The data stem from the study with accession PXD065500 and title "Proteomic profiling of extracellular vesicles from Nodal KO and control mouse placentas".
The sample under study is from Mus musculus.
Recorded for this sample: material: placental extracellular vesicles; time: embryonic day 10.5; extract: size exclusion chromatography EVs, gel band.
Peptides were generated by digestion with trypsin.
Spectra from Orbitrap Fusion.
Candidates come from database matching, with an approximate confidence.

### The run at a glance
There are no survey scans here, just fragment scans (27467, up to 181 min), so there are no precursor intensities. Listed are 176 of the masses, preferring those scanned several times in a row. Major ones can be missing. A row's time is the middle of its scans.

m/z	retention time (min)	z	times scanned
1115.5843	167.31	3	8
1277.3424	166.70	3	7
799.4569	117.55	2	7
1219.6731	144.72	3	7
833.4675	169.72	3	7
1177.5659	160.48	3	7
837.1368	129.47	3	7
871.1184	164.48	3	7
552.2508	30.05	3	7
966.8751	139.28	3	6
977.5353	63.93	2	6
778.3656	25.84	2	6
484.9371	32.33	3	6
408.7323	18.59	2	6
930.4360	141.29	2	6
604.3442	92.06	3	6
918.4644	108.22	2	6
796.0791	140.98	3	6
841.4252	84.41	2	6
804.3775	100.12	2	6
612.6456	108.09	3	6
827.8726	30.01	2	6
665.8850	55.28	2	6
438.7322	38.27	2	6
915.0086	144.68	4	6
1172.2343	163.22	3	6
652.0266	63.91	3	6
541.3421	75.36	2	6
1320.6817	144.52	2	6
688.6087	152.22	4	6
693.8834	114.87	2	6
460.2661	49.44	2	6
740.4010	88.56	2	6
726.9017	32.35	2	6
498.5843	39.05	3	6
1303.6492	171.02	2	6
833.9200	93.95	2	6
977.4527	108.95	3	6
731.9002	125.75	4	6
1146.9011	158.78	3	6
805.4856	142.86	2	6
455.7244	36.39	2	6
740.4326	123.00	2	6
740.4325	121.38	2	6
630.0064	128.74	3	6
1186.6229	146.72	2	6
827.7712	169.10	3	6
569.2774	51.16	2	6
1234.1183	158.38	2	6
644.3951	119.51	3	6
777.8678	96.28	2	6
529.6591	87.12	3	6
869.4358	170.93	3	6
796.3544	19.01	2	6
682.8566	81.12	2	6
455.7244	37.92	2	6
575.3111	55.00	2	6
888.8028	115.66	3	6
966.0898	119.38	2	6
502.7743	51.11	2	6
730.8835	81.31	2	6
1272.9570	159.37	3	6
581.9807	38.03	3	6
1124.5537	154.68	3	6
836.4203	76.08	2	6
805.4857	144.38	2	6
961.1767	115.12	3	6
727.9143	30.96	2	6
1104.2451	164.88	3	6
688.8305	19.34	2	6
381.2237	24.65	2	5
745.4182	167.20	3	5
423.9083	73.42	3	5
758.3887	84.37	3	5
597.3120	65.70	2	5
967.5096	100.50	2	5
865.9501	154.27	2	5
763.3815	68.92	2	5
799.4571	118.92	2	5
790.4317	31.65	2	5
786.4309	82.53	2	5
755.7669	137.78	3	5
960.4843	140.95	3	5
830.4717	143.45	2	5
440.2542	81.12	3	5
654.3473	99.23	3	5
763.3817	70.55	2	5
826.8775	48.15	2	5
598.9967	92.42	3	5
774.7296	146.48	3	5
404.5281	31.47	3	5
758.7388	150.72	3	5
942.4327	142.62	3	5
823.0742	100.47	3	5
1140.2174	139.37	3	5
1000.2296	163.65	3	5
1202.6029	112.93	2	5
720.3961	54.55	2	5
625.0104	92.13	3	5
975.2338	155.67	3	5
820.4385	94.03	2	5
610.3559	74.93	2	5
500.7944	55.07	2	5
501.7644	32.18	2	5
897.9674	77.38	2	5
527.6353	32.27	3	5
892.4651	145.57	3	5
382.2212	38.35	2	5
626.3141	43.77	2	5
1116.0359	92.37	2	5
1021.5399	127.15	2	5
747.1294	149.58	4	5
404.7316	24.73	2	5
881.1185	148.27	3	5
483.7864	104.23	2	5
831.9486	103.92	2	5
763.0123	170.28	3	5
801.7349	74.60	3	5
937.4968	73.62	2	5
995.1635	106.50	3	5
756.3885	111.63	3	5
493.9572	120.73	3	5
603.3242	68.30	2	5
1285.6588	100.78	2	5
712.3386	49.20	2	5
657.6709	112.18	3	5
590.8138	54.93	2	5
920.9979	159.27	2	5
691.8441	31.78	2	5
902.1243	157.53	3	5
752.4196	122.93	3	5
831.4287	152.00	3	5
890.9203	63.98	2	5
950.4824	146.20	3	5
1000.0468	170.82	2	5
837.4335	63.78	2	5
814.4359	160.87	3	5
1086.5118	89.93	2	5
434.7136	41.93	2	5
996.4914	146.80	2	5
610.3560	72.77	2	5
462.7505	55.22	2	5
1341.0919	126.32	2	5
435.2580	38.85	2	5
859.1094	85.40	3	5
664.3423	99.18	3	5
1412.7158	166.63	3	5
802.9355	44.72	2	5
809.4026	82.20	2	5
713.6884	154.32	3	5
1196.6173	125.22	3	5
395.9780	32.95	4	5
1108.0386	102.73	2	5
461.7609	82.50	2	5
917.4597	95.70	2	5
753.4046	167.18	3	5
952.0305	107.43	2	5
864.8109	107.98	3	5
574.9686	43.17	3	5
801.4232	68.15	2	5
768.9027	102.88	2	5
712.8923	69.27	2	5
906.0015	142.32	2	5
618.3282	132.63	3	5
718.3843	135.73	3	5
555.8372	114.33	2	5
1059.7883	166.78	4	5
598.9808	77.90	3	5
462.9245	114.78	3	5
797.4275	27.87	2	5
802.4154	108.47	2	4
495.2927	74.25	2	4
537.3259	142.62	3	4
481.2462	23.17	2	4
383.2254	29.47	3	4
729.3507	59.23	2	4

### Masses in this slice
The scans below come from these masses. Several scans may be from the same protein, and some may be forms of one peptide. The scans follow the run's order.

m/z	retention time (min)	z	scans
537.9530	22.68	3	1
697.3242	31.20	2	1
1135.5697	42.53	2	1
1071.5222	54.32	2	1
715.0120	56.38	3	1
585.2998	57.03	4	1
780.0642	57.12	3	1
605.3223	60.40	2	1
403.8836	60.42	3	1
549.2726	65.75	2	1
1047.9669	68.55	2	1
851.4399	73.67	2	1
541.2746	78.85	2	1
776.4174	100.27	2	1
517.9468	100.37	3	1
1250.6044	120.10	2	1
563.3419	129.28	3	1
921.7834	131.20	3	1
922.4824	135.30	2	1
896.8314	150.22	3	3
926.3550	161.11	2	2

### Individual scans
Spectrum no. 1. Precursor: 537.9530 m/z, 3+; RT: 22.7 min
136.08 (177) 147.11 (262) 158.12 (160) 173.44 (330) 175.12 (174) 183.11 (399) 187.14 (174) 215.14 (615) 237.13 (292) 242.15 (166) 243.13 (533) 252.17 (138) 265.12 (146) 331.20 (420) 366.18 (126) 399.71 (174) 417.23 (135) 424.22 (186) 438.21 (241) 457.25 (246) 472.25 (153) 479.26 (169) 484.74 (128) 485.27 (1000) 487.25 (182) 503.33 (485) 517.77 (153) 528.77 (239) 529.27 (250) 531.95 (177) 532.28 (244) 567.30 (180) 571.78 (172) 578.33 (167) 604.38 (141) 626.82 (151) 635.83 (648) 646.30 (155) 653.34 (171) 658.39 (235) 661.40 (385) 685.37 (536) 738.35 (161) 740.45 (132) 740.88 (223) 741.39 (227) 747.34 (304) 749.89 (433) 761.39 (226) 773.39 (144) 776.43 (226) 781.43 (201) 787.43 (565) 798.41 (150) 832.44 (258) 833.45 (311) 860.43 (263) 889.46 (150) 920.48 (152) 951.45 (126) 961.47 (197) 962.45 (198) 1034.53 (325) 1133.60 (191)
Matches:
1) IEVHVNSGDGTSLRK [very high, 99%]
Source protein: Laminin subunit alpha-1 (Lama1, P19137)
Assigned peaks: 635.83 is y12^2+, 215.14 is a2, 685.37 is y13^2+, 243.13 is b2, 503.33 is y4, 749.89 is y14^2+, 331.20 is y6^2+, 661.40 is y6, 1034.53 is y10, 833.45 is y8, 237.13 is int. VH, 147.11 is y1, 457.25 is y13^3+, 532.28 is precursor-NH3^3+, 438.21 is int. HVNS, 741.39 is y14-H2O^2+ iso1, 761.39 is b7-H2O, 776.43 is y7, 740.88 is y14-H2O^2+, 1133.60 is y11, 424.22 is y12^3+, 567.30 is y11^2+, 531.95 is precursor-H2O^3+, 479.26 is b4, 578.33 is b5, 517.77 is y10^2+, 920.48 is y9, 626.82 is y12-H2O^2+, 604.38 is y5, 252.17 is y4^2+, 417.23 is y8^2+, 951.45 is b9, 366.18 is int. EVH

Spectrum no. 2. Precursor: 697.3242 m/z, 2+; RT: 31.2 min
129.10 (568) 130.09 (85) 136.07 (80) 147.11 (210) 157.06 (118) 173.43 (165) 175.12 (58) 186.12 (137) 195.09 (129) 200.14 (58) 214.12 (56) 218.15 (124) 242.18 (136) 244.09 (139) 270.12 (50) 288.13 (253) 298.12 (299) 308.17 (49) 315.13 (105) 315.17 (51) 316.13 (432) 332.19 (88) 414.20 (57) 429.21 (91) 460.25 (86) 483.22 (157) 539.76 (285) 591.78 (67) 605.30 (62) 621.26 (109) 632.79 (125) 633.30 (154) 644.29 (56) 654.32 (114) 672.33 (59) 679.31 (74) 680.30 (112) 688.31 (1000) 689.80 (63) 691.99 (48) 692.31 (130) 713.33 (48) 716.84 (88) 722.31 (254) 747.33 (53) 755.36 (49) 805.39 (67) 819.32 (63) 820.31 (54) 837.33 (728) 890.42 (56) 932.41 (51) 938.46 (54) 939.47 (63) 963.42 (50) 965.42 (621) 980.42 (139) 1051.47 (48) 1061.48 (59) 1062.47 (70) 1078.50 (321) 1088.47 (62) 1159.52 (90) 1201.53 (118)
Matches:
1) EWLKDTC[+58.0055]GANAK [high, 90%]
Source protein: Barrier-to-autointegration factor (Banf1, O54962)
Assigned peaks: 688.31 is precursor-H2O^2+, 837.33 is y8, 965.42 is y9, 129.10 is y1-H2O, 316.13 is b2, 1078.50 is y10, 298.12 is b2-H2O, 539.76 is y10^2+, 722.31 is y7, 288.13 is a2, 147.11 is y1, 483.22 is y9^2+, 633.30 is y11^2+ iso1, 242.18 is int. LK, 632.79 is y11^2+, 218.15 is y2, 654.32 is b5-H2O, 621.26 is y6, 429.21 is b3, 332.19 is y3, 460.25 is y5, 130.09 is y1-NH3, 1062.47 is y10-NH3 iso1, 819.32 is y8-H2O, 672.33 is b5, 1061.48 is y10-NH3, 200.14 is y2-H2O, 820.31 is y8-NH3, 315.17 is y3-NH3, 755.36 is b6-H2O

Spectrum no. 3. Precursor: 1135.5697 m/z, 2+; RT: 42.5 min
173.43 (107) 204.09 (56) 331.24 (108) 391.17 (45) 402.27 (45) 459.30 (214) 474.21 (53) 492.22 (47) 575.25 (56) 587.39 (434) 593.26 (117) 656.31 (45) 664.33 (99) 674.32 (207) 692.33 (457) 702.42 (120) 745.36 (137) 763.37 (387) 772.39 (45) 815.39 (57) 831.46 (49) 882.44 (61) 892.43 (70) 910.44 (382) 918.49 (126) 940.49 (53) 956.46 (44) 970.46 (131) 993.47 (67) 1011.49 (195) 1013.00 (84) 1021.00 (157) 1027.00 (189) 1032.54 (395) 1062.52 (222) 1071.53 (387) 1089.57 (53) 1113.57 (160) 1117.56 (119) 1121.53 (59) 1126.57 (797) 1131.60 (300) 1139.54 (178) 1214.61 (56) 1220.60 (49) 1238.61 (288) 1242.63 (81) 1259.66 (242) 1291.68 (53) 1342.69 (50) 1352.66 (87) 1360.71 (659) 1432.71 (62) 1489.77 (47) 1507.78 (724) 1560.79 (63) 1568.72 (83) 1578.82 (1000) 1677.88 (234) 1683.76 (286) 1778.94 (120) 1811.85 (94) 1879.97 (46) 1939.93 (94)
Matches:
1) KTC[+58.0055]TTVAFTQVNSEDKGALAK [high, 90%]
Source protein: Large ribosomal subunit protein eL8 (Rpl7a, P12970)
Assigned peaks: 1578.82 is y15, 1126.57 is precursor-H2O^2+, 1507.78 is y14, 1360.71 is y13, 692.33 is b6, 587.39 is y6, 1032.54 is y10, 763.37 is b7, 1071.53 is y20^2+, 910.44 is b8, 1131.60 is y11, 1238.61 is b11, 1683.76 is b15, 1259.66 is y12, 1677.88 is y16, 1062.52 is b20^2+, 459.30 is y5, 674.32 is b6-H2O, 1011.49 is b9, 1027.00 is b19^2+, 1139.54 is b10, 1021.00 is y19^2+, 745.36 is b7-H2O, 970.46 is b18^2+, 918.49 is y9, 702.42 is y7, 1778.94 is y17, 593.26 is b5, 331.24 is y3, 664.33 is a6, 1811.85 is b16, 1939.93 is b18, 1352.66 is b12, 1568.72 is b14, 1242.63 is y12-NH3, 892.43 is b8-H2O, 993.47 is b9-H2O, 882.44 is a8, 1121.53 is b10-H2O, 575.25 is b5-H2O, 474.21 is b4-H2O, 940.49 is y18^2+, 1342.69 is y13-H2O, 831.46 is y8, 1220.60 is b11-H2O, 1489.77 is y14-H2O, 492.22 is b4, 1879.97 is y18, 391.17 is b3, 402.27 is y4

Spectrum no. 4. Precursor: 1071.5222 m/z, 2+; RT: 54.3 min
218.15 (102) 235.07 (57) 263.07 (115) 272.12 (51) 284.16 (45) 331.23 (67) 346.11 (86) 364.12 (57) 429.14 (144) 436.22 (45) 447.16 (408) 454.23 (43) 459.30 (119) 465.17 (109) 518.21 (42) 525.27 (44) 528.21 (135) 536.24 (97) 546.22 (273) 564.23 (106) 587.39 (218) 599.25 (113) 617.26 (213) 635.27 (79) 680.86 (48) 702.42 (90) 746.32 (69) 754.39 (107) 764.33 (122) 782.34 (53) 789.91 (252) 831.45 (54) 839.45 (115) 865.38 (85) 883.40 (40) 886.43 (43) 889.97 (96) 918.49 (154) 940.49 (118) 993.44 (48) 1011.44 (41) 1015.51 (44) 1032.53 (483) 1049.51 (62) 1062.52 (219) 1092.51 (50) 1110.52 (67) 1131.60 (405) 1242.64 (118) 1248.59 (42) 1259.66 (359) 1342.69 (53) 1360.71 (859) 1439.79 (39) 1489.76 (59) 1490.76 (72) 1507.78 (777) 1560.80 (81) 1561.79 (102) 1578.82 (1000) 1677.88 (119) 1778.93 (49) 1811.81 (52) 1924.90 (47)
Compared with scan 3, the neutral mass is about 128.09 Da lighter. The peaks in common include scan 3's y11, y12, y13, y14, y15, y16, y17 and y18^2+. Moved by the same mass: scan 3's b3 to 263.07 (b2 here), b4 to 364.12 (b3 here), b5 to 465.17 (b4 here), b6 to 564.23 (b5 here), b7 to 635.27 (b6 here).
Matches:
1) TC[+58.0055]TTVAFTQVNSEDKGALAK [high, 90%]
Source protein: Large ribosomal subunit protein eL8 (Rpl7a, P12970)
Assigned peaks: 1578.82 is y15, 1360.71 is y13, 1507.78 is y14, 1032.53 is y10, 447.16 is b4-H2O, 1131.60 is y11, 1259.66 is y12, 546.22 is b5-H2O, 789.91 is y15^2+, 1062.52 is precursor-H2O^2+, 587.39 is y6, 617.26 is b6-H2O, 918.49 is y9, 764.33 is b7-H2O, 459.30 is y5, 1677.88 is y16, 940.49 is y18^2+, 1242.64 is y12-NH3, 263.07 is b2, 839.45 is y16^2+, 465.17 is b4, 754.39 is y14^2+, 564.23 is b5, 218.15 is y2, 1561.79 is y15-NH3, 536.24 is a5, 889.97 is y17^2+, 702.42 is y7, 346.11 is b3-H2O, 865.38 is b8-H2O, 1560.80 is y15-H2O, 635.27 is b6, 1490.76 is y14-NH3, 331.23 is y3, 1110.52 is b10, 1489.76 is y14-H2O, 364.12 is b3, 235.07 is a2, 831.45 is y8, 1342.69 is y13-H2O, 782.34 is b7, 1811.81 is b17, 1092.51 is b10-H2O, 1778.93 is y17, 993.44 is b9-H2O, 680.86 is y13^2+, 1924.90 is b18, 1015.51 is y10-NH3, 1011.44 is b9

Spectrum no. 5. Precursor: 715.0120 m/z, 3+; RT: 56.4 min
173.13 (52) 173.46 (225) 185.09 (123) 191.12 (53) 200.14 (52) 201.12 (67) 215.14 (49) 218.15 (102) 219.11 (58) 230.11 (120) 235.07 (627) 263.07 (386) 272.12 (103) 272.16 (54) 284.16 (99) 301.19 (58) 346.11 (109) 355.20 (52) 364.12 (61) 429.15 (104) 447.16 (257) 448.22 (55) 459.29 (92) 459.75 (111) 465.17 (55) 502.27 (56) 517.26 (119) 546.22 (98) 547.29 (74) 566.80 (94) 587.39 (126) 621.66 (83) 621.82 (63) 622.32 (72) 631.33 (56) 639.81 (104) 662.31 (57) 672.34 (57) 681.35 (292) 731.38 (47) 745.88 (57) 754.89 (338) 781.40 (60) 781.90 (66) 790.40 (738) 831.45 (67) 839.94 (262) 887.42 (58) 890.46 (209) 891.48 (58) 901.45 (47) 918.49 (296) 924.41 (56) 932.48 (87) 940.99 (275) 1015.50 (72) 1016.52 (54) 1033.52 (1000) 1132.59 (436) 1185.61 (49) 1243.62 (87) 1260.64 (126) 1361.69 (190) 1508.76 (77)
Against scan 4, the neutral mass is about 0.98 Da heavier. Recurring here: that scan's b2, b3, b4, y2, y5, y6, y8 and y9. Moved by the same mass, divided by the ion's charge: scan 4's y10 to 1033.52, y11 to 1132.59, y12 to 1260.64, y13 to 1361.69, y13^2+ to 681.35.
Matches:
1) TC[+58.0055]TTVAFTQVN[+0.9840]SEDKGALAK [high, 90%]
Source protein: Large ribosomal subunit protein eL8 (Rpl7a, P12970)
Assigned peaks: 1033.52 is y10, 790.40 is y15^2+, 235.07 is a2, 1132.59 is y11, 263.07 is b2, 754.89 is y14^2+, 918.49 is y9, 681.35 is y13^2+, 940.99 is y18^2+, 839.94 is y16^2+, 447.16 is b4-H2O, 890.46 is y17^2+, 1361.69 is y13, 1260.64 is y12, 587.39 is y6, 230.11 is int. TQ, 517.26 is y10^2+, 459.75 is y9^2+, 346.11 is b3-H2O, 218.15 is y2, 546.22 is b5-H2O, 566.80 is y11^2+, 459.29 is y5, 1243.62 is y12-NH3, 932.48 is y18-NH3^2+, 1508.76 is y14, 622.32 is y12-NH3^2+, 201.12 is y2-NH3, 831.45 is y8, 781.90 is y15-NH3^2+, 621.82 is y12-H2O^2+, 364.12 is b3, 781.40 is y15-H2O^2+, 219.11 is int. AF, 672.34 is y13-H2O^2+, 745.88 is y14-H2O^2+, 448.22 is int. AFTQ, 465.17 is b4, 272.16 is int. TVA, 191.12 is int. AF-CO, 200.14 is y2-H2O

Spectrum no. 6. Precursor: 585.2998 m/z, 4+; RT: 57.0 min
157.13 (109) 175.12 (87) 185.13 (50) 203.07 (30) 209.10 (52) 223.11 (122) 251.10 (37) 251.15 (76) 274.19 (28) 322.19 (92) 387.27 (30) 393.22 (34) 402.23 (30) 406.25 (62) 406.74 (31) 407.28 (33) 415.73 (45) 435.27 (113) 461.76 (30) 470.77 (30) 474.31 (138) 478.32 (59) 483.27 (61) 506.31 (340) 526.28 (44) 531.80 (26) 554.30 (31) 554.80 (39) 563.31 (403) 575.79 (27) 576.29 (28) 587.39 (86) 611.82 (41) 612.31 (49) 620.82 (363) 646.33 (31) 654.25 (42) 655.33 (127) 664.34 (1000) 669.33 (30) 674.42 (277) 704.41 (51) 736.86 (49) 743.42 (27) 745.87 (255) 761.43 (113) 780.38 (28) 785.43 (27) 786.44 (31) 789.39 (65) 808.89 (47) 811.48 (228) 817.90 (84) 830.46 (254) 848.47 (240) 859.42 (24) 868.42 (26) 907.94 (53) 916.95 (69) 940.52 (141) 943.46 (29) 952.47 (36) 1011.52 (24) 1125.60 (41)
Matches:
1) ALLHAPTGSYSDGQEHSISLVR [very high, 99%]
Source protein: Laminin subunit alpha-1 (Lama1, P19137)
Assigned peaks: 664.34 is y12^2+, 563.31 is y10^2+, 620.82 is y11^2+, 506.31 is b5, 674.42 is y6, 745.87 is y13^2+, 830.46 is b9-H2O, 848.47 is b9, 811.48 is y7, 940.52 is y8, 474.31 is y4, 655.33 is y12-H2O^2+, 223.11 is int. SY-CO, 435.27 is b4, 761.43 is b8, 157.13 is a2, 322.19 is int. LHA, 175.12 is y1, 587.39 is y5, 817.90 is y15^2+, 251.15 is int. LH, 916.95 is y17^2+, 789.39 is y14^2+, 406.25 is y7^2+, 478.32 is a5, 907.94 is y17-H2O^2+, 209.10 is int. HA, 704.41 is b7, 185.13 is b2, 736.86 is y13-H2O^2+, 612.31 is y11-NH3^2+, 808.89 is y15-H2O^2+, 415.73 is b9-H2O^2+, 526.28 is y9-NH3^2+, 611.82 is y11-H2O^2+, 1125.60 is y10, 554.80 is y10-NH3^2+, 251.10 is int. SY, 952.47 is y18^2+, 407.28 is a4, 554.30 is y10-H2O^2+, 387.27 is y3, 461.76 is y8-H2O^2+, 203.07 is int. SD, 470.77 is y8^2+, 943.46 is y18-H2O^2+, 274.19 is y2, 780.38 is y14-H2O^2+, 743.42 is b8-H2O, 868.42 is y16^2+, 859.42 is y16-H2O^2+, 1011.52 is b10

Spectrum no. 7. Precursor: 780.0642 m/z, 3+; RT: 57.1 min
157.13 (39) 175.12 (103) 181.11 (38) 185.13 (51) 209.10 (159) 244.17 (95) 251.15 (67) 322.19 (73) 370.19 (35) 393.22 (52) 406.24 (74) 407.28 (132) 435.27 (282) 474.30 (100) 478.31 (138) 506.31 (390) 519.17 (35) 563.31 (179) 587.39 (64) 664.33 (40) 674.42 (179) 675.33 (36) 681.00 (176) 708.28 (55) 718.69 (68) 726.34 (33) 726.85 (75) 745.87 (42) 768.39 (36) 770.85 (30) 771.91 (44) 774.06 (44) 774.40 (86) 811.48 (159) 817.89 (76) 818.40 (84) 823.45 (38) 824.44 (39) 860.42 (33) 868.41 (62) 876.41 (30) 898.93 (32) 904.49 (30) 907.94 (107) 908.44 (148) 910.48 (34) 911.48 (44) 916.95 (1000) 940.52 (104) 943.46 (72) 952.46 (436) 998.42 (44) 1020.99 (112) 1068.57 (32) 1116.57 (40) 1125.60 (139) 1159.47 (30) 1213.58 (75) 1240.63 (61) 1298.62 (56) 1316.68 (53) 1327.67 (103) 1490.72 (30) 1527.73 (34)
The same neutral mass as scan 6, in a different charge state and at about the same time. Recurring here: scan 6's y10, y10^2+, y12^2+, y13^2+, y15^2+, y16^2+, y17^2+ and y18^2+.
Matches:
1) ALLHAPTGSYSDGQEHSISLVR [very high, 99%]
Source protein: Laminin subunit alpha-1 (Lama1, P19137)
Assigned peaks: 916.95 is y17^2+, 952.46 is y18^2+, 506.31 is b5, 435.27 is b4, 674.42 is y6, 563.31 is y10^2+, 681.00 is y19^3+, 209.10 is int. HA, 811.48 is y7, 908.44 is y17-NH3^2+, 1125.60 is y10, 478.31 is a5, 407.28 is a4, 1020.99 is y19^2+, 907.94 is y17-H2O^2+, 940.52 is y8, 175.12 is y1, 1327.67 is y12, 474.30 is y4, 774.40 is precursor-NH3^3+, 818.40 is y15^2+ iso1, 817.89 is y15^2+, 1213.58 is b12, 406.24 is y7^2+, 322.19 is int. LHA, 943.46 is y18-H2O^2+, 718.69 is y20^3+, 251.15 is int. LH, 587.39 is y5, 868.41 is y16^2+, 1240.63 is y11, 185.13 is b2, 774.06 is precursor-H2O^3+, 745.87 is y13^2+, 664.33 is y12^2+, 157.13 is a2, 181.11 is int. HA-CO, 1527.73 is b15, 1068.57 is y9, 876.41 is b17^2+, 1490.72 is y13

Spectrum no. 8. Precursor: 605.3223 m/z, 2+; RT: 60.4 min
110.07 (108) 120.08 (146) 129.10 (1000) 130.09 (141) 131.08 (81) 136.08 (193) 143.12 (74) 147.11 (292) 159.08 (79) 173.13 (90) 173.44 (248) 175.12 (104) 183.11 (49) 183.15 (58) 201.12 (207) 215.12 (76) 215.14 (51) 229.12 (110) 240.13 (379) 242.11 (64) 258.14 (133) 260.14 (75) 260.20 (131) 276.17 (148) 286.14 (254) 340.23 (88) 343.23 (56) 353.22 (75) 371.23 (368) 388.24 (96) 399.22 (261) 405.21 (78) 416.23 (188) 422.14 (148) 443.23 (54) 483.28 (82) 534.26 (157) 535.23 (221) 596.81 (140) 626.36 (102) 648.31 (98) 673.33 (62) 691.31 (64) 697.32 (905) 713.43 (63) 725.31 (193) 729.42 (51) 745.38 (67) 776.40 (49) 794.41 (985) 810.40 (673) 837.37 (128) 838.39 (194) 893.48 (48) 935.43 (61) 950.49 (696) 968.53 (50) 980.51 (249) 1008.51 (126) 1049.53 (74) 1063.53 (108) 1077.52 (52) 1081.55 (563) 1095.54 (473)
Matches:
1) KMGVPYC[+58.0055]IIK [high, 90%]
Source protein: Large ribosomal subunit protein eL8 (Rpl7a, P12970)
Assigned peaks: 129.10 is y1-H2O, 794.41 is y6, 950.49 is y8, 1081.55 is y9, 147.11 is y1, 535.23 is int. PYC[+58.0055]I, 136.08 is imm. Y, 416.23 is b4, 422.14 is int. PYC[+58.0055], 130.09 is y1-NH3, 596.81 is precursor-NH3^2+, 260.20 is y2, 837.37 is b7, 1063.53 is b9, 648.31 is int. PYC[+58.0055]II, 388.24 is a4, 260.14 is b2, 893.48 is y7

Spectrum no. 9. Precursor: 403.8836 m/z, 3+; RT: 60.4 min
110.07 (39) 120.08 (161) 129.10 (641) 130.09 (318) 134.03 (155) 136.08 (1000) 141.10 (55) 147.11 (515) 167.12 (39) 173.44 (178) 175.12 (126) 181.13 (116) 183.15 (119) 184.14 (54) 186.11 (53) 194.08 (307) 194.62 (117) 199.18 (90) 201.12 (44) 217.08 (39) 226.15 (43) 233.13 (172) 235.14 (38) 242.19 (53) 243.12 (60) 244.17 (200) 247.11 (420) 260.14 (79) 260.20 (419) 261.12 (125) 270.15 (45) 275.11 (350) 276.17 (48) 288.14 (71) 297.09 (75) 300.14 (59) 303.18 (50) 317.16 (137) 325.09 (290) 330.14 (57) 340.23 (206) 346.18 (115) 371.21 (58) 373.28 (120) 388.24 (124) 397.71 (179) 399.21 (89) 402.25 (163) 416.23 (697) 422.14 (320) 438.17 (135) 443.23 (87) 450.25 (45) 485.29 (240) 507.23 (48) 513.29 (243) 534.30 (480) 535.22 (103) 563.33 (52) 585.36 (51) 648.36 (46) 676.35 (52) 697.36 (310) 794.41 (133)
The same neutral mass as scan 8, at another charge and at about the same time. The peaks in common include scan 8's b2, b4, y1, y2 and y6.
Matches:
1) KMGVPYC[+58.0055]IIK [high, 90%]
Source protein: Large ribosomal subunit protein eL8 (Rpl7a, P12970)
Assigned peaks: 136.08 is imm. Y, 416.23 is b4, 129.10 is y1-H2O, 147.11 is y1, 534.30 is y4, 247.11 is int. C[+58.0055]I-CO, 260.20 is y2, 275.11 is int. C[+58.0055]I, 422.14 is int. PYC[+58.0055], 130.09 is y1-NH3, 697.36 is y5, 325.09 is int. YC[+58.0055], 513.29 is b5, 485.29 is a5, 397.71 is y6^2+, 233.13 is int. PY-CO, 317.16 is b3, 438.17 is int. YC[+58.0055]I, 794.41 is y6, 261.12 is int. PY, 388.24 is a4, 373.28 is y3, 535.22 is int. PYC[+58.0055]I, 399.21 is b4-NH3, 260.14 is b2, 297.09 is int. YC[+58.0055]-CO, 288.14 is int. MGV, 243.12 is b2-NH3, 300.14 is b3-NH3, 242.19 is y2-H2O, 676.35 is b6, 648.36 is a6

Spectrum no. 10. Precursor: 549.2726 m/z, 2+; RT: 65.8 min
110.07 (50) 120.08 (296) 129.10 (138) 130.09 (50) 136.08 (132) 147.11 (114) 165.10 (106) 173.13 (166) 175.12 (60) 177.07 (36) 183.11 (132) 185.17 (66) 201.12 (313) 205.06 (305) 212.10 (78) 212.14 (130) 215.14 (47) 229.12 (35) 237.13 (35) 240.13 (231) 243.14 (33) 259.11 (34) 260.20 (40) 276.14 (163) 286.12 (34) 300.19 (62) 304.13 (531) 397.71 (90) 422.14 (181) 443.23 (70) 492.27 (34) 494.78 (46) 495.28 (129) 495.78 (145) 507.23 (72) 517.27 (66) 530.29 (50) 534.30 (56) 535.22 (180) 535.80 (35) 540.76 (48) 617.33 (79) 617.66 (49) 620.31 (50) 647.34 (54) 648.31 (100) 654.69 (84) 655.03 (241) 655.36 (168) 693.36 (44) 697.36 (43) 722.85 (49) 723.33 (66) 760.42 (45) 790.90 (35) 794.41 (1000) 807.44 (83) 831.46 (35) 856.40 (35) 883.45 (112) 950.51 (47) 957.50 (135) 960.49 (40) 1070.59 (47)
Relative to scan 9, the neutral mass is about 112.10 Da lighter. The peaks in common include that scan's y1, y2, y4, y5, y6 and y6^2+. Shifted by that mass: scan 9's b3 to 205.06 (b2 here), b4 to 304.13 (b3 here).
Matches:
1) M[+15.9949]GVPYC[+58.0055]IIK [high, 90%]
Source protein: Large ribosomal subunit protein eL8 (Rpl7a, P12970)
Assigned peaks: 794.41 is y6, 304.13 is b3, 205.06 is b2, 240.13 is b3-CH4SO, 422.14 is int. PYC[+58.0055], 535.22 is int. PYC[+58.0055]I, 276.14 is a3, 129.10 is y1-H2O, 136.08 is imm. Y, 147.11 is y1, 648.31 is int. PYC[+58.0055]II, 397.71 is y6^2+, 517.27 is y4-NH3, 534.30 is y4, 130.09 is y1-NH3, 540.76 is precursor-NH3^2+, 950.51 is y8, 697.36 is y5, 260.20 is y2, 177.07 is a2, 286.12 is b3-H2O

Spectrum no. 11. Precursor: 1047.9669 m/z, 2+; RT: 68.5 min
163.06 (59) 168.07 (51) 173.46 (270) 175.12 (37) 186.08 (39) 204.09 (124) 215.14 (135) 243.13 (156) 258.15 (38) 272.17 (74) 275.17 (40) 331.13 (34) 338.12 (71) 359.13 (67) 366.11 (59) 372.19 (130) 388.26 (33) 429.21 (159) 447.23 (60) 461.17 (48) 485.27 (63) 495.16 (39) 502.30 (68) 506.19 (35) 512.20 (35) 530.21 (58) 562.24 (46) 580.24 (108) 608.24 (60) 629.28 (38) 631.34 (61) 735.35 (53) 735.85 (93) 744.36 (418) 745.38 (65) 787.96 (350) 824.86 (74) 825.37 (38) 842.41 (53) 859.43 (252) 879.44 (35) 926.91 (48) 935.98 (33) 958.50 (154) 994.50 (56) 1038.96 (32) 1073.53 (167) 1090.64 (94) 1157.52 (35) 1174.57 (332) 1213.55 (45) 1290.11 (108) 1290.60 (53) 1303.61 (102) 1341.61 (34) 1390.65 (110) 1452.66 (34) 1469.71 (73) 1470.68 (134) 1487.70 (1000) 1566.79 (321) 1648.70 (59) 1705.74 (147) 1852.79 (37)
Matches:
1) ELFGC[+58.0055]PSETDVNNENLQK [high, 90%]
Source protein: Xylosyl- and glucuronyltransferase LARGE1 (Large1, Q9Z1M7)
Assigned peaks: 1487.70 is y13, 744.36 is y13^2+, 1174.57 is y10, 859.43 is y7, 1073.53 is y9, 429.21 is b4-H2O, 243.13 is b2, 958.50 is y8, 1705.74 is y15, 215.14 is a2, 1470.68 is y13-NH3, 372.19 is b3-H2O, 1390.65 is y12, 580.24 is a5, 1303.61 is y11, 735.85 is y13-NH3^2+, 824.86 is y14^2+, 1469.71 is y13-H2O, 502.30 is y4, 745.38 is y6, 485.27 is y4-NH3, 631.34 is y5, 447.23 is b4, 608.24 is b5, 366.11 is int. FGC[+58.0055], 1648.70 is y14, 530.21 is int. PSETD, 735.35 is y13-H2O^2+, 842.41 is y7-NH3, 926.91 is y16^2+, 275.17 is y2, 258.15 is y2-NH3, 629.28 is int. PSETDV, 825.37 is y14^2+ iso1, 1852.79 is y16, 388.26 is y3, 1038.96 is precursor-H2O^2+

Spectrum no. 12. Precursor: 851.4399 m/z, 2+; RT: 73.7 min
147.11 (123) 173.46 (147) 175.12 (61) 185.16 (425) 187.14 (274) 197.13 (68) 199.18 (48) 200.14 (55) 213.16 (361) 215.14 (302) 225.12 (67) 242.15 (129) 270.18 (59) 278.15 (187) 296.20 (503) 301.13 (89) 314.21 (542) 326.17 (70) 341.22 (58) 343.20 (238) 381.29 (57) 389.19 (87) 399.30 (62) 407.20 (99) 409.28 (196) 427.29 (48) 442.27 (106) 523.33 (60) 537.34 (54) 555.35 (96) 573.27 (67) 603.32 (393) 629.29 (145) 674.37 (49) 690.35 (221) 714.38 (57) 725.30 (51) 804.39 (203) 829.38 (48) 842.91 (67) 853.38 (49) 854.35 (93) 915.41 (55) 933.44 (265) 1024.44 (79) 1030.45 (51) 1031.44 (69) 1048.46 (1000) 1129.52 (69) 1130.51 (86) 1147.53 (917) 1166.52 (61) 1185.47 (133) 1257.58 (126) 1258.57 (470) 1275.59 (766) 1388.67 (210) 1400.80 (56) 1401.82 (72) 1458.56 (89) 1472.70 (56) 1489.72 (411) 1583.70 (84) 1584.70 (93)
Matches:
1) VITIQVDENSPVEMK [very high, 99%]
Source protein: Laminin subunit alpha-1 (Lama1, P19137)
Assigned peaks: 1048.46 is y9, 1147.53 is y10, 1275.59 is y11, 314.21 is b3, 296.20 is b3-H2O, 1258.57 is y11-NH3, 185.16 is a2, 1489.72 is y13, 603.32 is y5, 213.16 is b2, 215.14 is int. IT, 187.14 is int. IT-CO, 933.44 is y8, 343.20 is int. TIQ, 690.35 is y6, 1388.67 is y12, 804.39 is y7, 409.28 is b4-H2O, 278.15 is y2, 629.29 is y11-H2O^2+, 242.15 is int. IQ, 1257.58 is y11-H2O, 147.11 is y1, 442.27 is int. TIQV, 407.20 is y3, 555.35 is b5, 389.19 is y3-H2O, 1130.51 is y10-NH3, 326.17 is int. PVE, 1031.44 is y9-NH3, 1129.52 is y10-H2O, 197.13 is int. PV, 399.30 is a4, 341.22 is int. IQV, 1472.70 is y13-NH3, 537.34 is b5-H2O, 1030.45 is y9-H2O, 427.29 is b4

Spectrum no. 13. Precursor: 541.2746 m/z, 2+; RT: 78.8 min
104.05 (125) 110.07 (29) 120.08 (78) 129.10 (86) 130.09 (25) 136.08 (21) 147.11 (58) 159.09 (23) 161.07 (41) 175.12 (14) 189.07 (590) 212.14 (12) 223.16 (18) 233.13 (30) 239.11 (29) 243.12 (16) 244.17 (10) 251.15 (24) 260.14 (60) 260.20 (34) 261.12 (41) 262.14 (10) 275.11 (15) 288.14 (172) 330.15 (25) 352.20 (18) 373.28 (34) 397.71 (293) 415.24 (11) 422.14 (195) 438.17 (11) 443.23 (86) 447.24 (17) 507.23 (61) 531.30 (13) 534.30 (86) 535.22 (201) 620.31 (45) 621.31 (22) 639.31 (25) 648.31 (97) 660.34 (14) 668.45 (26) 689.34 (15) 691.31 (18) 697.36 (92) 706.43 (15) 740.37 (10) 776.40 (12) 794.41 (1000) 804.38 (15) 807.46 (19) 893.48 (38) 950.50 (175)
Relative to scan 10, this peptide measures about 16.00 Da lighter. Shared peaks include that scan's y1, y2, y4, y5, y6, y6^2+ and y8. Shifted by that mass: scan 10's b2 to 189.07, b3 to 288.14.
Matches:
1) MGVPYC[+58.0055]IIK [high, 90%]
Source protein: Large ribosomal subunit protein eL8 (Rpl7a, P12970)
Assigned peaks: 794.41 is y6, 189.07 is b2, 397.71 is y6^2+, 535.22 is int. PYC[+58.0055]I, 422.14 is int. PYC[+58.0055], 950.50 is y8, 288.14 is b3, 104.05 is imm. M, 648.31 is int. PYC[+58.0055]II, 697.36 is y5, 129.10 is y1-H2O, 534.30 is y4, 260.14 is a3, 147.11 is y1, 161.07 is a2, 261.12 is int. PY, 893.48 is y7, 260.20 is y2, 373.28 is y3, 233.13 is int. PY-CO, 130.09 is y1-NH3, 136.08 is imm. Y, 447.24 is y7^2+, 275.11 is int. C[+58.0055]I, 438.17 is int. YC[+58.0055]I

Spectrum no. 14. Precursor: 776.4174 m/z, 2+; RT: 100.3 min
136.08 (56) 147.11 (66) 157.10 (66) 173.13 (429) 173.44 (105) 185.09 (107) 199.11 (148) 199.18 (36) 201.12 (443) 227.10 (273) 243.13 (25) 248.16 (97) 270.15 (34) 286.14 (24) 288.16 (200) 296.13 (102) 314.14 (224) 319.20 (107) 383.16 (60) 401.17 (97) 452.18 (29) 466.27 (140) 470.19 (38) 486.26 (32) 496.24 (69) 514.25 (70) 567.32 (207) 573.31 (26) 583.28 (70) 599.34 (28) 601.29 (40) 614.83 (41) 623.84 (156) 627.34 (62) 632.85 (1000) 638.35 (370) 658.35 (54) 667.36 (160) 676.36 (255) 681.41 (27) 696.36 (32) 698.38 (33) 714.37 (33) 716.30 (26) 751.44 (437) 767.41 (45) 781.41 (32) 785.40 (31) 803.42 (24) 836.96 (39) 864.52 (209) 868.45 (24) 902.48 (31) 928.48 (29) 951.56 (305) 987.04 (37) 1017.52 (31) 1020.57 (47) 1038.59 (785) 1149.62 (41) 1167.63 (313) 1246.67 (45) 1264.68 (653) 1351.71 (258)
Matches:
1) SLSPESSLLATFATK [very high, 99%]
Source protein: Laminin subunit alpha-1 (Lama1, P19137)
Assigned peaks: 632.85 is y12^2+, 1038.59 is y10, 1264.68 is y12, 201.12 is b2, 751.44 is y7, 173.13 is a2, 638.35 is y6, 1167.63 is y11, 951.56 is y9, 227.10 is int. PE, 1351.71 is y13, 676.36 is y13^2+, 314.14 is int. SPE, 864.52 is y8, 567.32 is y5, 288.16 is b3, 667.36 is y13-H2O^2+, 623.84 is y12-H2O^2+, 199.11 is int. PE-CO, 466.27 is y4, 185.09 is int. SP, 319.20 is y3, 296.13 is int. SPE-H2O, 401.17 is int. SPES, 248.16 is y2, 583.28 is b6-H2O, 514.25 is b5, 496.24 is b5-H2O, 147.11 is y1, 157.10 is int. SP-CO, 627.34 is int. PESSLL, 1020.57 is y10-H2O, 1246.67 is y12-H2O, 1149.62 is y11-H2O, 601.29 is b6, 270.15 is b3-H2O, 486.26 is a5

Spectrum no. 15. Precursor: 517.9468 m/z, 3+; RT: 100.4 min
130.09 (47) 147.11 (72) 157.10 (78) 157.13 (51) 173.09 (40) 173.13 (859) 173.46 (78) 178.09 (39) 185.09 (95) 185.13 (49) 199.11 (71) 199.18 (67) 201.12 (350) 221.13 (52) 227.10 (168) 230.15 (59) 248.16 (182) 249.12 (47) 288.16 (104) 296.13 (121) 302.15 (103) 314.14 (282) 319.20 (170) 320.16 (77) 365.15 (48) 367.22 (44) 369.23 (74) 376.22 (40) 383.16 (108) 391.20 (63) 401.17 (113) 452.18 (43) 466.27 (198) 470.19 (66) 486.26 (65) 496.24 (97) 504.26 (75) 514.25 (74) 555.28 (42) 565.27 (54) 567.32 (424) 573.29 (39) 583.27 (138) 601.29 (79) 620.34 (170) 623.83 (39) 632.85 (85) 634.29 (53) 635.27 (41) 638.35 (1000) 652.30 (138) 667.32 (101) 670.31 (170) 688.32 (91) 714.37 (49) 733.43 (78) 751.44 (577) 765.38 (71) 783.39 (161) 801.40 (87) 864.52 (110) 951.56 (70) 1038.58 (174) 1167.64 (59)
The same neutral mass as scan 14, in a different charge state and at about the same time. The peaks in common include that scan's y5, y6, y7, y8, y9, y10, y11 and y12^2+.
Matches:
1) SLSPESSLLATFATK [very high, 99%]
Source protein: Laminin subunit alpha-1 (Lama1, P19137)
Assigned peaks: 638.35 is y6, 173.13 is a2, 751.44 is y7, 567.32 is y5, 201.12 is b2, 314.14 is int. SPE, 466.27 is y4, 248.16 is y2, 1038.58 is y10, 670.31 is b7-H2O, 620.34 is y6-H2O, 319.20 is y3, 227.10 is int. PE, 783.39 is b8-H2O, 583.27 is b6-H2O, 296.13 is int. SPE-H2O, 401.17 is int. SPES, 864.52 is y8, 288.16 is b3, 302.15 is int. ATF-H2O, 496.24 is b5-H2O, 185.09 is int. SP, 688.32 is b7, 801.40 is b8, 632.85 is y12^2+, 601.29 is b6, 733.43 is y7-H2O, 157.10 is int. SP-CO, 320.16 is int. ATF, 514.25 is b5, 147.11 is y1, 199.11 is int. PE-CO, 951.56 is y9, 486.26 is a5, 391.20 is int. ATFA, 230.15 is y2-H2O, 1167.64 is y11, 221.13 is int. TF-CO, 157.13 is int. LA-CO, 185.13 is int. LA, 130.09 is y1-NH3, 249.12 is int. TF, 367.22 is y7-H2O^2+, 173.09 is int. AT, 376.22 is y7^2+, 573.29 is a6, 623.83 is y12-H2O^2+

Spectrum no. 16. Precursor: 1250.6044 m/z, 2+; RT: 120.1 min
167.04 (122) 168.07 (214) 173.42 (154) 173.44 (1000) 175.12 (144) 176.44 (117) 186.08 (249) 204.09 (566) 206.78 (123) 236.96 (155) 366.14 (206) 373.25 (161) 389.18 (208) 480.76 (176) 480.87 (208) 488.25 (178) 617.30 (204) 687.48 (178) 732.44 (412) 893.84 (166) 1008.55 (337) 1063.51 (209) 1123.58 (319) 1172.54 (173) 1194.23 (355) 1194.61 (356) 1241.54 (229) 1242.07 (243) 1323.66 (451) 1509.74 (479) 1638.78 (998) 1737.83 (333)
Matches:
1) TATTPYQVEWEADFEPYVVVR [very high, 99%]
Source protein: Xylosyl- and glucuronyltransferase LARGE1 (Large1, Q9Z1M7)
Assigned peaks: 1638.78 is y13, 1509.74 is y12, 1323.66 is y11, 732.44 is y6, 1194.61 is y10, 1008.55 is y8, 1737.83 is y14, 1123.58 is y9, 1242.07 is precursor-NH3^2+, 1063.51 is y17^2+, 389.18 is int. PYQ, 617.30 is b6-H2O, 488.25 is int. PYQV, 373.25 is y3, 175.12 is y1

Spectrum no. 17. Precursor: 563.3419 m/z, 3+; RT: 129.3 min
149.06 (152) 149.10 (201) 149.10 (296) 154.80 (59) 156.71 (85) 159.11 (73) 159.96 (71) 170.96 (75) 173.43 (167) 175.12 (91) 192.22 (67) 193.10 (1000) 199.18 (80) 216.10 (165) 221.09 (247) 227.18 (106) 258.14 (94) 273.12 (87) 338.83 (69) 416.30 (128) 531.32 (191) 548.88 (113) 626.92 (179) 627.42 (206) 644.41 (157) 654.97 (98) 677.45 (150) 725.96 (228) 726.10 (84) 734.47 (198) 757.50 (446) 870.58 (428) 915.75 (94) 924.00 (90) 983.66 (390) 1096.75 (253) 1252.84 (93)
Matches:
1) GYNTGVILLLLDKLR [very high, 99%]
Source protein: Xylosyl- and glucuronyltransferase LARGE1 (Large1, Q9Z1M7)
Assigned peaks: 193.10 is a2, 757.50 is y6, 870.58 is y7, 983.66 is y8, 1096.75 is y9, 221.09 is b2, 725.96 is y13-NH3^2+, 627.42 is y11^2+ iso1, 734.47 is y13^2+, 531.32 is y4, 626.92 is y11^2+, 216.10 is int. NT, 644.41 is y5, 677.45 is y12^2+, 416.30 is y3, 548.88 is y9^2+, 227.18 is int. IL, 258.14 is int. TGV, 1252.84 is y11, 175.12 is y1, 273.12 is int. NTG, 199.18 is int. IL-CO

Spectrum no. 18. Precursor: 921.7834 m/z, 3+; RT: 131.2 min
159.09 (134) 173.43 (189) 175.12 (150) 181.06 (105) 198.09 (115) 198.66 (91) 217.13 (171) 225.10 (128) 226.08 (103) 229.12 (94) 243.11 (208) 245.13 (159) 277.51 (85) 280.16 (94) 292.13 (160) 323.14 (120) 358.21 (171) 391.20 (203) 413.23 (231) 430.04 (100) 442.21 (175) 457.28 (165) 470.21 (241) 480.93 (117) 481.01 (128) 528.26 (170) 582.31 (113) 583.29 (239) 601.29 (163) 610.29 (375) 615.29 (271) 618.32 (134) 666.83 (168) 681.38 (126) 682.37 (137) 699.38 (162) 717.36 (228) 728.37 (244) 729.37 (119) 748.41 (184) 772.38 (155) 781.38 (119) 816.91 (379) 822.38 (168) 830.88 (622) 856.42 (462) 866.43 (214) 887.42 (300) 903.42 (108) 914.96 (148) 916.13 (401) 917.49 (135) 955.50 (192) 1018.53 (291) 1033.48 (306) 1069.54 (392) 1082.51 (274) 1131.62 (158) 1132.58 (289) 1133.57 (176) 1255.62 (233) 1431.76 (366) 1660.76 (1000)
Matches:
1) QNPFLVYQLPC[+58.0055]FWNVQLSDHTR [high, 90%]
Source protein: Xylosyl- and glucuronyltransferase LARGE1 (Large1, Q9Z1M7)
Assigned peaks: 1660.76 is y13, 830.88 is y13^2+, 856.42 is y7, 1069.54 is y9, 887.42 is y14^2+, 1082.51 is y17^2+, 615.29 is y5, 728.37 is y6, 470.21 is b4-NH3, 583.29 is b5-NH3, 1255.62 is y10, 413.23 is y3, 243.11 is b2, 391.20 is int. VYQ, 955.50 is y8, 748.41 is int. PFLVYQ, 358.21 is int. PFL, 217.13 is int. PF-CO, 528.26 is y4, 822.38 is y13-NH3^2+, 457.28 is int. PFLV, 699.38 is b6, 292.13 is int. YQ, 245.13 is int. PF, 175.12 is y1, 682.37 is b6-NH3, 159.09 is imm. W, 225.10 is b2-H2O, 681.38 is b6-H2O, 323.14 is b3-NH3, 729.37 is y6 iso1, 582.31 is b5-H2O, 226.08 is b2-NH3

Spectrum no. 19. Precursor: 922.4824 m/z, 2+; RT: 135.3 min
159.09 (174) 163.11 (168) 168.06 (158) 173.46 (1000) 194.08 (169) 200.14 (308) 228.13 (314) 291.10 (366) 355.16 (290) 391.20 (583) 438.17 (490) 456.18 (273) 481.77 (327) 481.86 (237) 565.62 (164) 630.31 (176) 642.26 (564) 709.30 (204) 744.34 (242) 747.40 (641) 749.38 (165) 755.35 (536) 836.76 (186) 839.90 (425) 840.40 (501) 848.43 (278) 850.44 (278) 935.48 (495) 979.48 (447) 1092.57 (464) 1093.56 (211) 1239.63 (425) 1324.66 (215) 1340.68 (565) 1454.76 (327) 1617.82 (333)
Matches:
1) NLYLTFLEYDGNLLR [very high, 99%]
Source protein: Xylosyl- and glucuronyltransferase LARGE1 (Large1, Q9Z1M7)
Assigned peaks: 391.20 is b3, 1340.68 is y11, 1092.57 is y9, 979.48 is y8, 1239.63 is y10, 228.13 is b2, 200.14 is a2, 850.44 is y7

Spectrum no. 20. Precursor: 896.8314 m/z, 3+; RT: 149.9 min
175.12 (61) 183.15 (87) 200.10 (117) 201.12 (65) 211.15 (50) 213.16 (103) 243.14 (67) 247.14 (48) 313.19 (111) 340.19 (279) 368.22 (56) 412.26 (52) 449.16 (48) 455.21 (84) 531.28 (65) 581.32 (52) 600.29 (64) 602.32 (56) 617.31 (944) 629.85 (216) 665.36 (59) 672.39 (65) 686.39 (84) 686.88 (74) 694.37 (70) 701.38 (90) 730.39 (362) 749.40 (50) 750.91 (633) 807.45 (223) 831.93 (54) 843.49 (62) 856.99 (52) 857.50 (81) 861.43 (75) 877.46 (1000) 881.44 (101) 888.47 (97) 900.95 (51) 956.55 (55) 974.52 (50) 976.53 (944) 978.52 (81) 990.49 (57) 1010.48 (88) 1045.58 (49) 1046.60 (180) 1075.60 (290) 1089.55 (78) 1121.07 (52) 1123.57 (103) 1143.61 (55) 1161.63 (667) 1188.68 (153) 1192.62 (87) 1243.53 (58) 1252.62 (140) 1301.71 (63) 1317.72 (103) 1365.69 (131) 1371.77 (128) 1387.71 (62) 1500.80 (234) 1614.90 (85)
Matches:
1) AQLVVIAHDVDPIELVVFLPALC[+58.0055]R [high, 90%]
Source protein: Large ribosomal subunit protein eL8 (Rpl7a, P12970)
Assigned peaks: 877.46 is y7, 617.31 is y5, 976.53 is y8, 1161.63 is b11, 750.91 is b14^2+, 730.39 is y6, 1075.60 is y9, 340.19 is int. PIE, 1500.80 is b14, 807.45 is b15^2+, 629.85 is b12^2+, 1046.60 is b10, 1188.68 is y10, 1371.77 is b13, 200.10 is b2, 313.19 is b3, 213.16 is int. LV, 1317.72 is y11, 183.15 is int. PI-CO, 455.21 is int. DPIE, 686.39 is b13^2+, 857.50 is b16^2+ iso1, 686.88 is b13^2+ iso1, 243.14 is int. IE, 600.29 is y5-NH3, 175.12 is y1, 1143.61 is b11-H2O, 412.26 is b4, 581.32 is b11^2+, 856.99 is b16^2+, 211.15 is int. PI, 247.14 is int. VF

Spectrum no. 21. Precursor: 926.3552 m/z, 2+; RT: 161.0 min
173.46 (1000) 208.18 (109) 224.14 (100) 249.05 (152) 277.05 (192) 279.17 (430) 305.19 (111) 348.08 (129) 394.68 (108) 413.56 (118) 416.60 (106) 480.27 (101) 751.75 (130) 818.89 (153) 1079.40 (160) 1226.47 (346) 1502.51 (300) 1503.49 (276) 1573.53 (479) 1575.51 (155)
Matches:
1) DC[+58.0055]FGC[+58.0055]LREWC[+58.0055]DAFL [high, 90%]
Source protein: Barrier-to-autointegration factor (Banf1, O54962)
Assigned peaks: 1573.53 is b12, 279.17 is y2, 1226.47 is b9, 1502.51 is b11, 1503.49 is b11 iso1, 277.05 is b2, 249.05 is a2, 751.75 is b11^2+, 348.08 is int. C[+58.0055]DA

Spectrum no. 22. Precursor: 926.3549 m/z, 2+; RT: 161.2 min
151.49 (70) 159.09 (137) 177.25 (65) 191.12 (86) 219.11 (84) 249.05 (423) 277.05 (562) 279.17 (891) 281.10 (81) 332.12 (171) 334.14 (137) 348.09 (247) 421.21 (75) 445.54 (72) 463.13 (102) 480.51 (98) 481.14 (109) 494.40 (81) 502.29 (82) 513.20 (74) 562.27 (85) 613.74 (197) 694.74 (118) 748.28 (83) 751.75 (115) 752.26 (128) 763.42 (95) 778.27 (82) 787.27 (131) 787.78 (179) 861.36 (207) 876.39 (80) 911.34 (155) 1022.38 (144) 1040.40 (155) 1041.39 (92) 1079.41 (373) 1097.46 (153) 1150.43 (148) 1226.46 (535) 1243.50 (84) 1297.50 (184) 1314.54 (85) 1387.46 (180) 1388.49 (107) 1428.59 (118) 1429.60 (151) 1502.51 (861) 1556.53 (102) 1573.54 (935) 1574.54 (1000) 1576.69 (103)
Same precursor as scan 21 and at about the same time. Shared peaks include scan 21's b2, b9, b11, b11^2+, b12 and y2.
Matches:
1) DC[+58.0055]FGC[+58.0055]LREWC[+58.0055]DAFL [high, 90%]
Source protein: Barrier-to-autointegration factor (Banf1, O54962)
Assigned peaks: 1574.54 is b12 iso1, 1573.54 is b12, 279.17 is y2, 1502.51 is b11, 277.05 is b2, 1226.46 is b9, 249.05 is a2, 348.09 is int. C[+58.0055]DA, 613.74 is b9^2+, 1387.46 is b10, 787.78 is b12^2+ iso1, 332.12 is int. GC[+58.0055]L, 1040.40 is b8, 911.34 is b7, 1097.46 is y8, 1429.60 is y11 iso1, 1022.38 is b8-H2O, 334.14 is int. DAF, 159.09 is imm. W, 787.27 is b12^2+, 752.26 is b11^2+ iso1, 1428.59 is y11, 751.75 is b11^2+, 481.14 is b4, 463.13 is b4-H2O, 1556.53 is b12-NH3, 1041.39 is b8 iso1, 191.12 is int. AF-CO, 219.11 is int. AF, 778.27 is b12-H2O^2+

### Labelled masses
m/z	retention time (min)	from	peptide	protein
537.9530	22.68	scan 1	IEVHVNSGDGTSLRK	Lama1
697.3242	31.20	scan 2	EWLKDTC[+58.0055]GANAK	Banf1
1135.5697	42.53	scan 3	KTC[+58.0055]TTVAFTQVNSEDKGALAK	Rpl7a
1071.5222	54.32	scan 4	TC[+58.0055]TTVAFTQVNSEDKGALAK	Rpl7a
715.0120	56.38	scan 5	TC[+58.0055]TTVAFTQVN[+0.9840]SEDKGALAK	Rpl7a
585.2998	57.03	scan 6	ALLHAPTGSYSDGQEHSISLVR	Lama1
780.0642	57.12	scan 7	ALLHAPTGSYSDGQEHSISLVR	Lama1
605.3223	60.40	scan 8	KMGVPYC[+58.0055]IIK	Rpl7a
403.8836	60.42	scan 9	KMGVPYC[+58.0055]IIK	Rpl7a
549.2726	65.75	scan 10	M[+15.9949]GVPYC[+58.0055]IIK	Rpl7a
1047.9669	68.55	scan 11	ELFGC[+58.0055]PSETDVNNENLQK	Large1
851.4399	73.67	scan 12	VITIQVDENSPVEMK	Lama1
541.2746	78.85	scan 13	MGVPYC[+58.0055]IIK	Rpl7a
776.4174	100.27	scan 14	SLSPESSLLATFATK	Lama1
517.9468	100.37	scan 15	SLSPESSLLATFATK	Lama1
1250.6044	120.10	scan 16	TATTPYQVEWEADFEPYVVVR	Large1
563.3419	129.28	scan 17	GYNTGVILLLLDKLR	Large1
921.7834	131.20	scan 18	QNPFLVYQLPC[+58.0055]FWNVQLSDHTR	Large1
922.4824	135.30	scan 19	NLYLTFLEYDGNLLR	Large1
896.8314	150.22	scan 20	AQLVVIAHDVDPIELVVFLPALC[+58.0055]R	Rpl7a
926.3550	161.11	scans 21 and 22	DC[+58.0055]FGC[+58.0055]LREWC[+58.0055]DAFL	Banf1

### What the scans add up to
- Scans 1, 6, 7, 12, 14 and 15: 4 peptides of Laminin subunit alpha-1 (Lama1, P19137). These scans cover residues 2510-2524, 2560-2596 and 2600-2614 of its 3083 residues.
- Scans 2, 21 and 22: 2 peptides of Barrier-to-autointegration factor (Banf1, O54962). These scans cover residues 61-72 and 76-89 of its 89 residues.
- Scans 3, 4, 5, 8, 9, 10, 13 and 20: 5 peptides of Large ribosomal subunit protein eL8 (Rpl7a, P12970). These scans cover residues 152-185 and 197-217 of its 266 residues.
- Scans 11, 16, 17, 18 and 19: 5 peptides of Xylosyl- and glucuronyltransferase LARGE1 (Large1, Q9Z1M7). These scans cover residues 294-308, 344-365, 399-413, 415-432 and 644-664 of its 756 residues.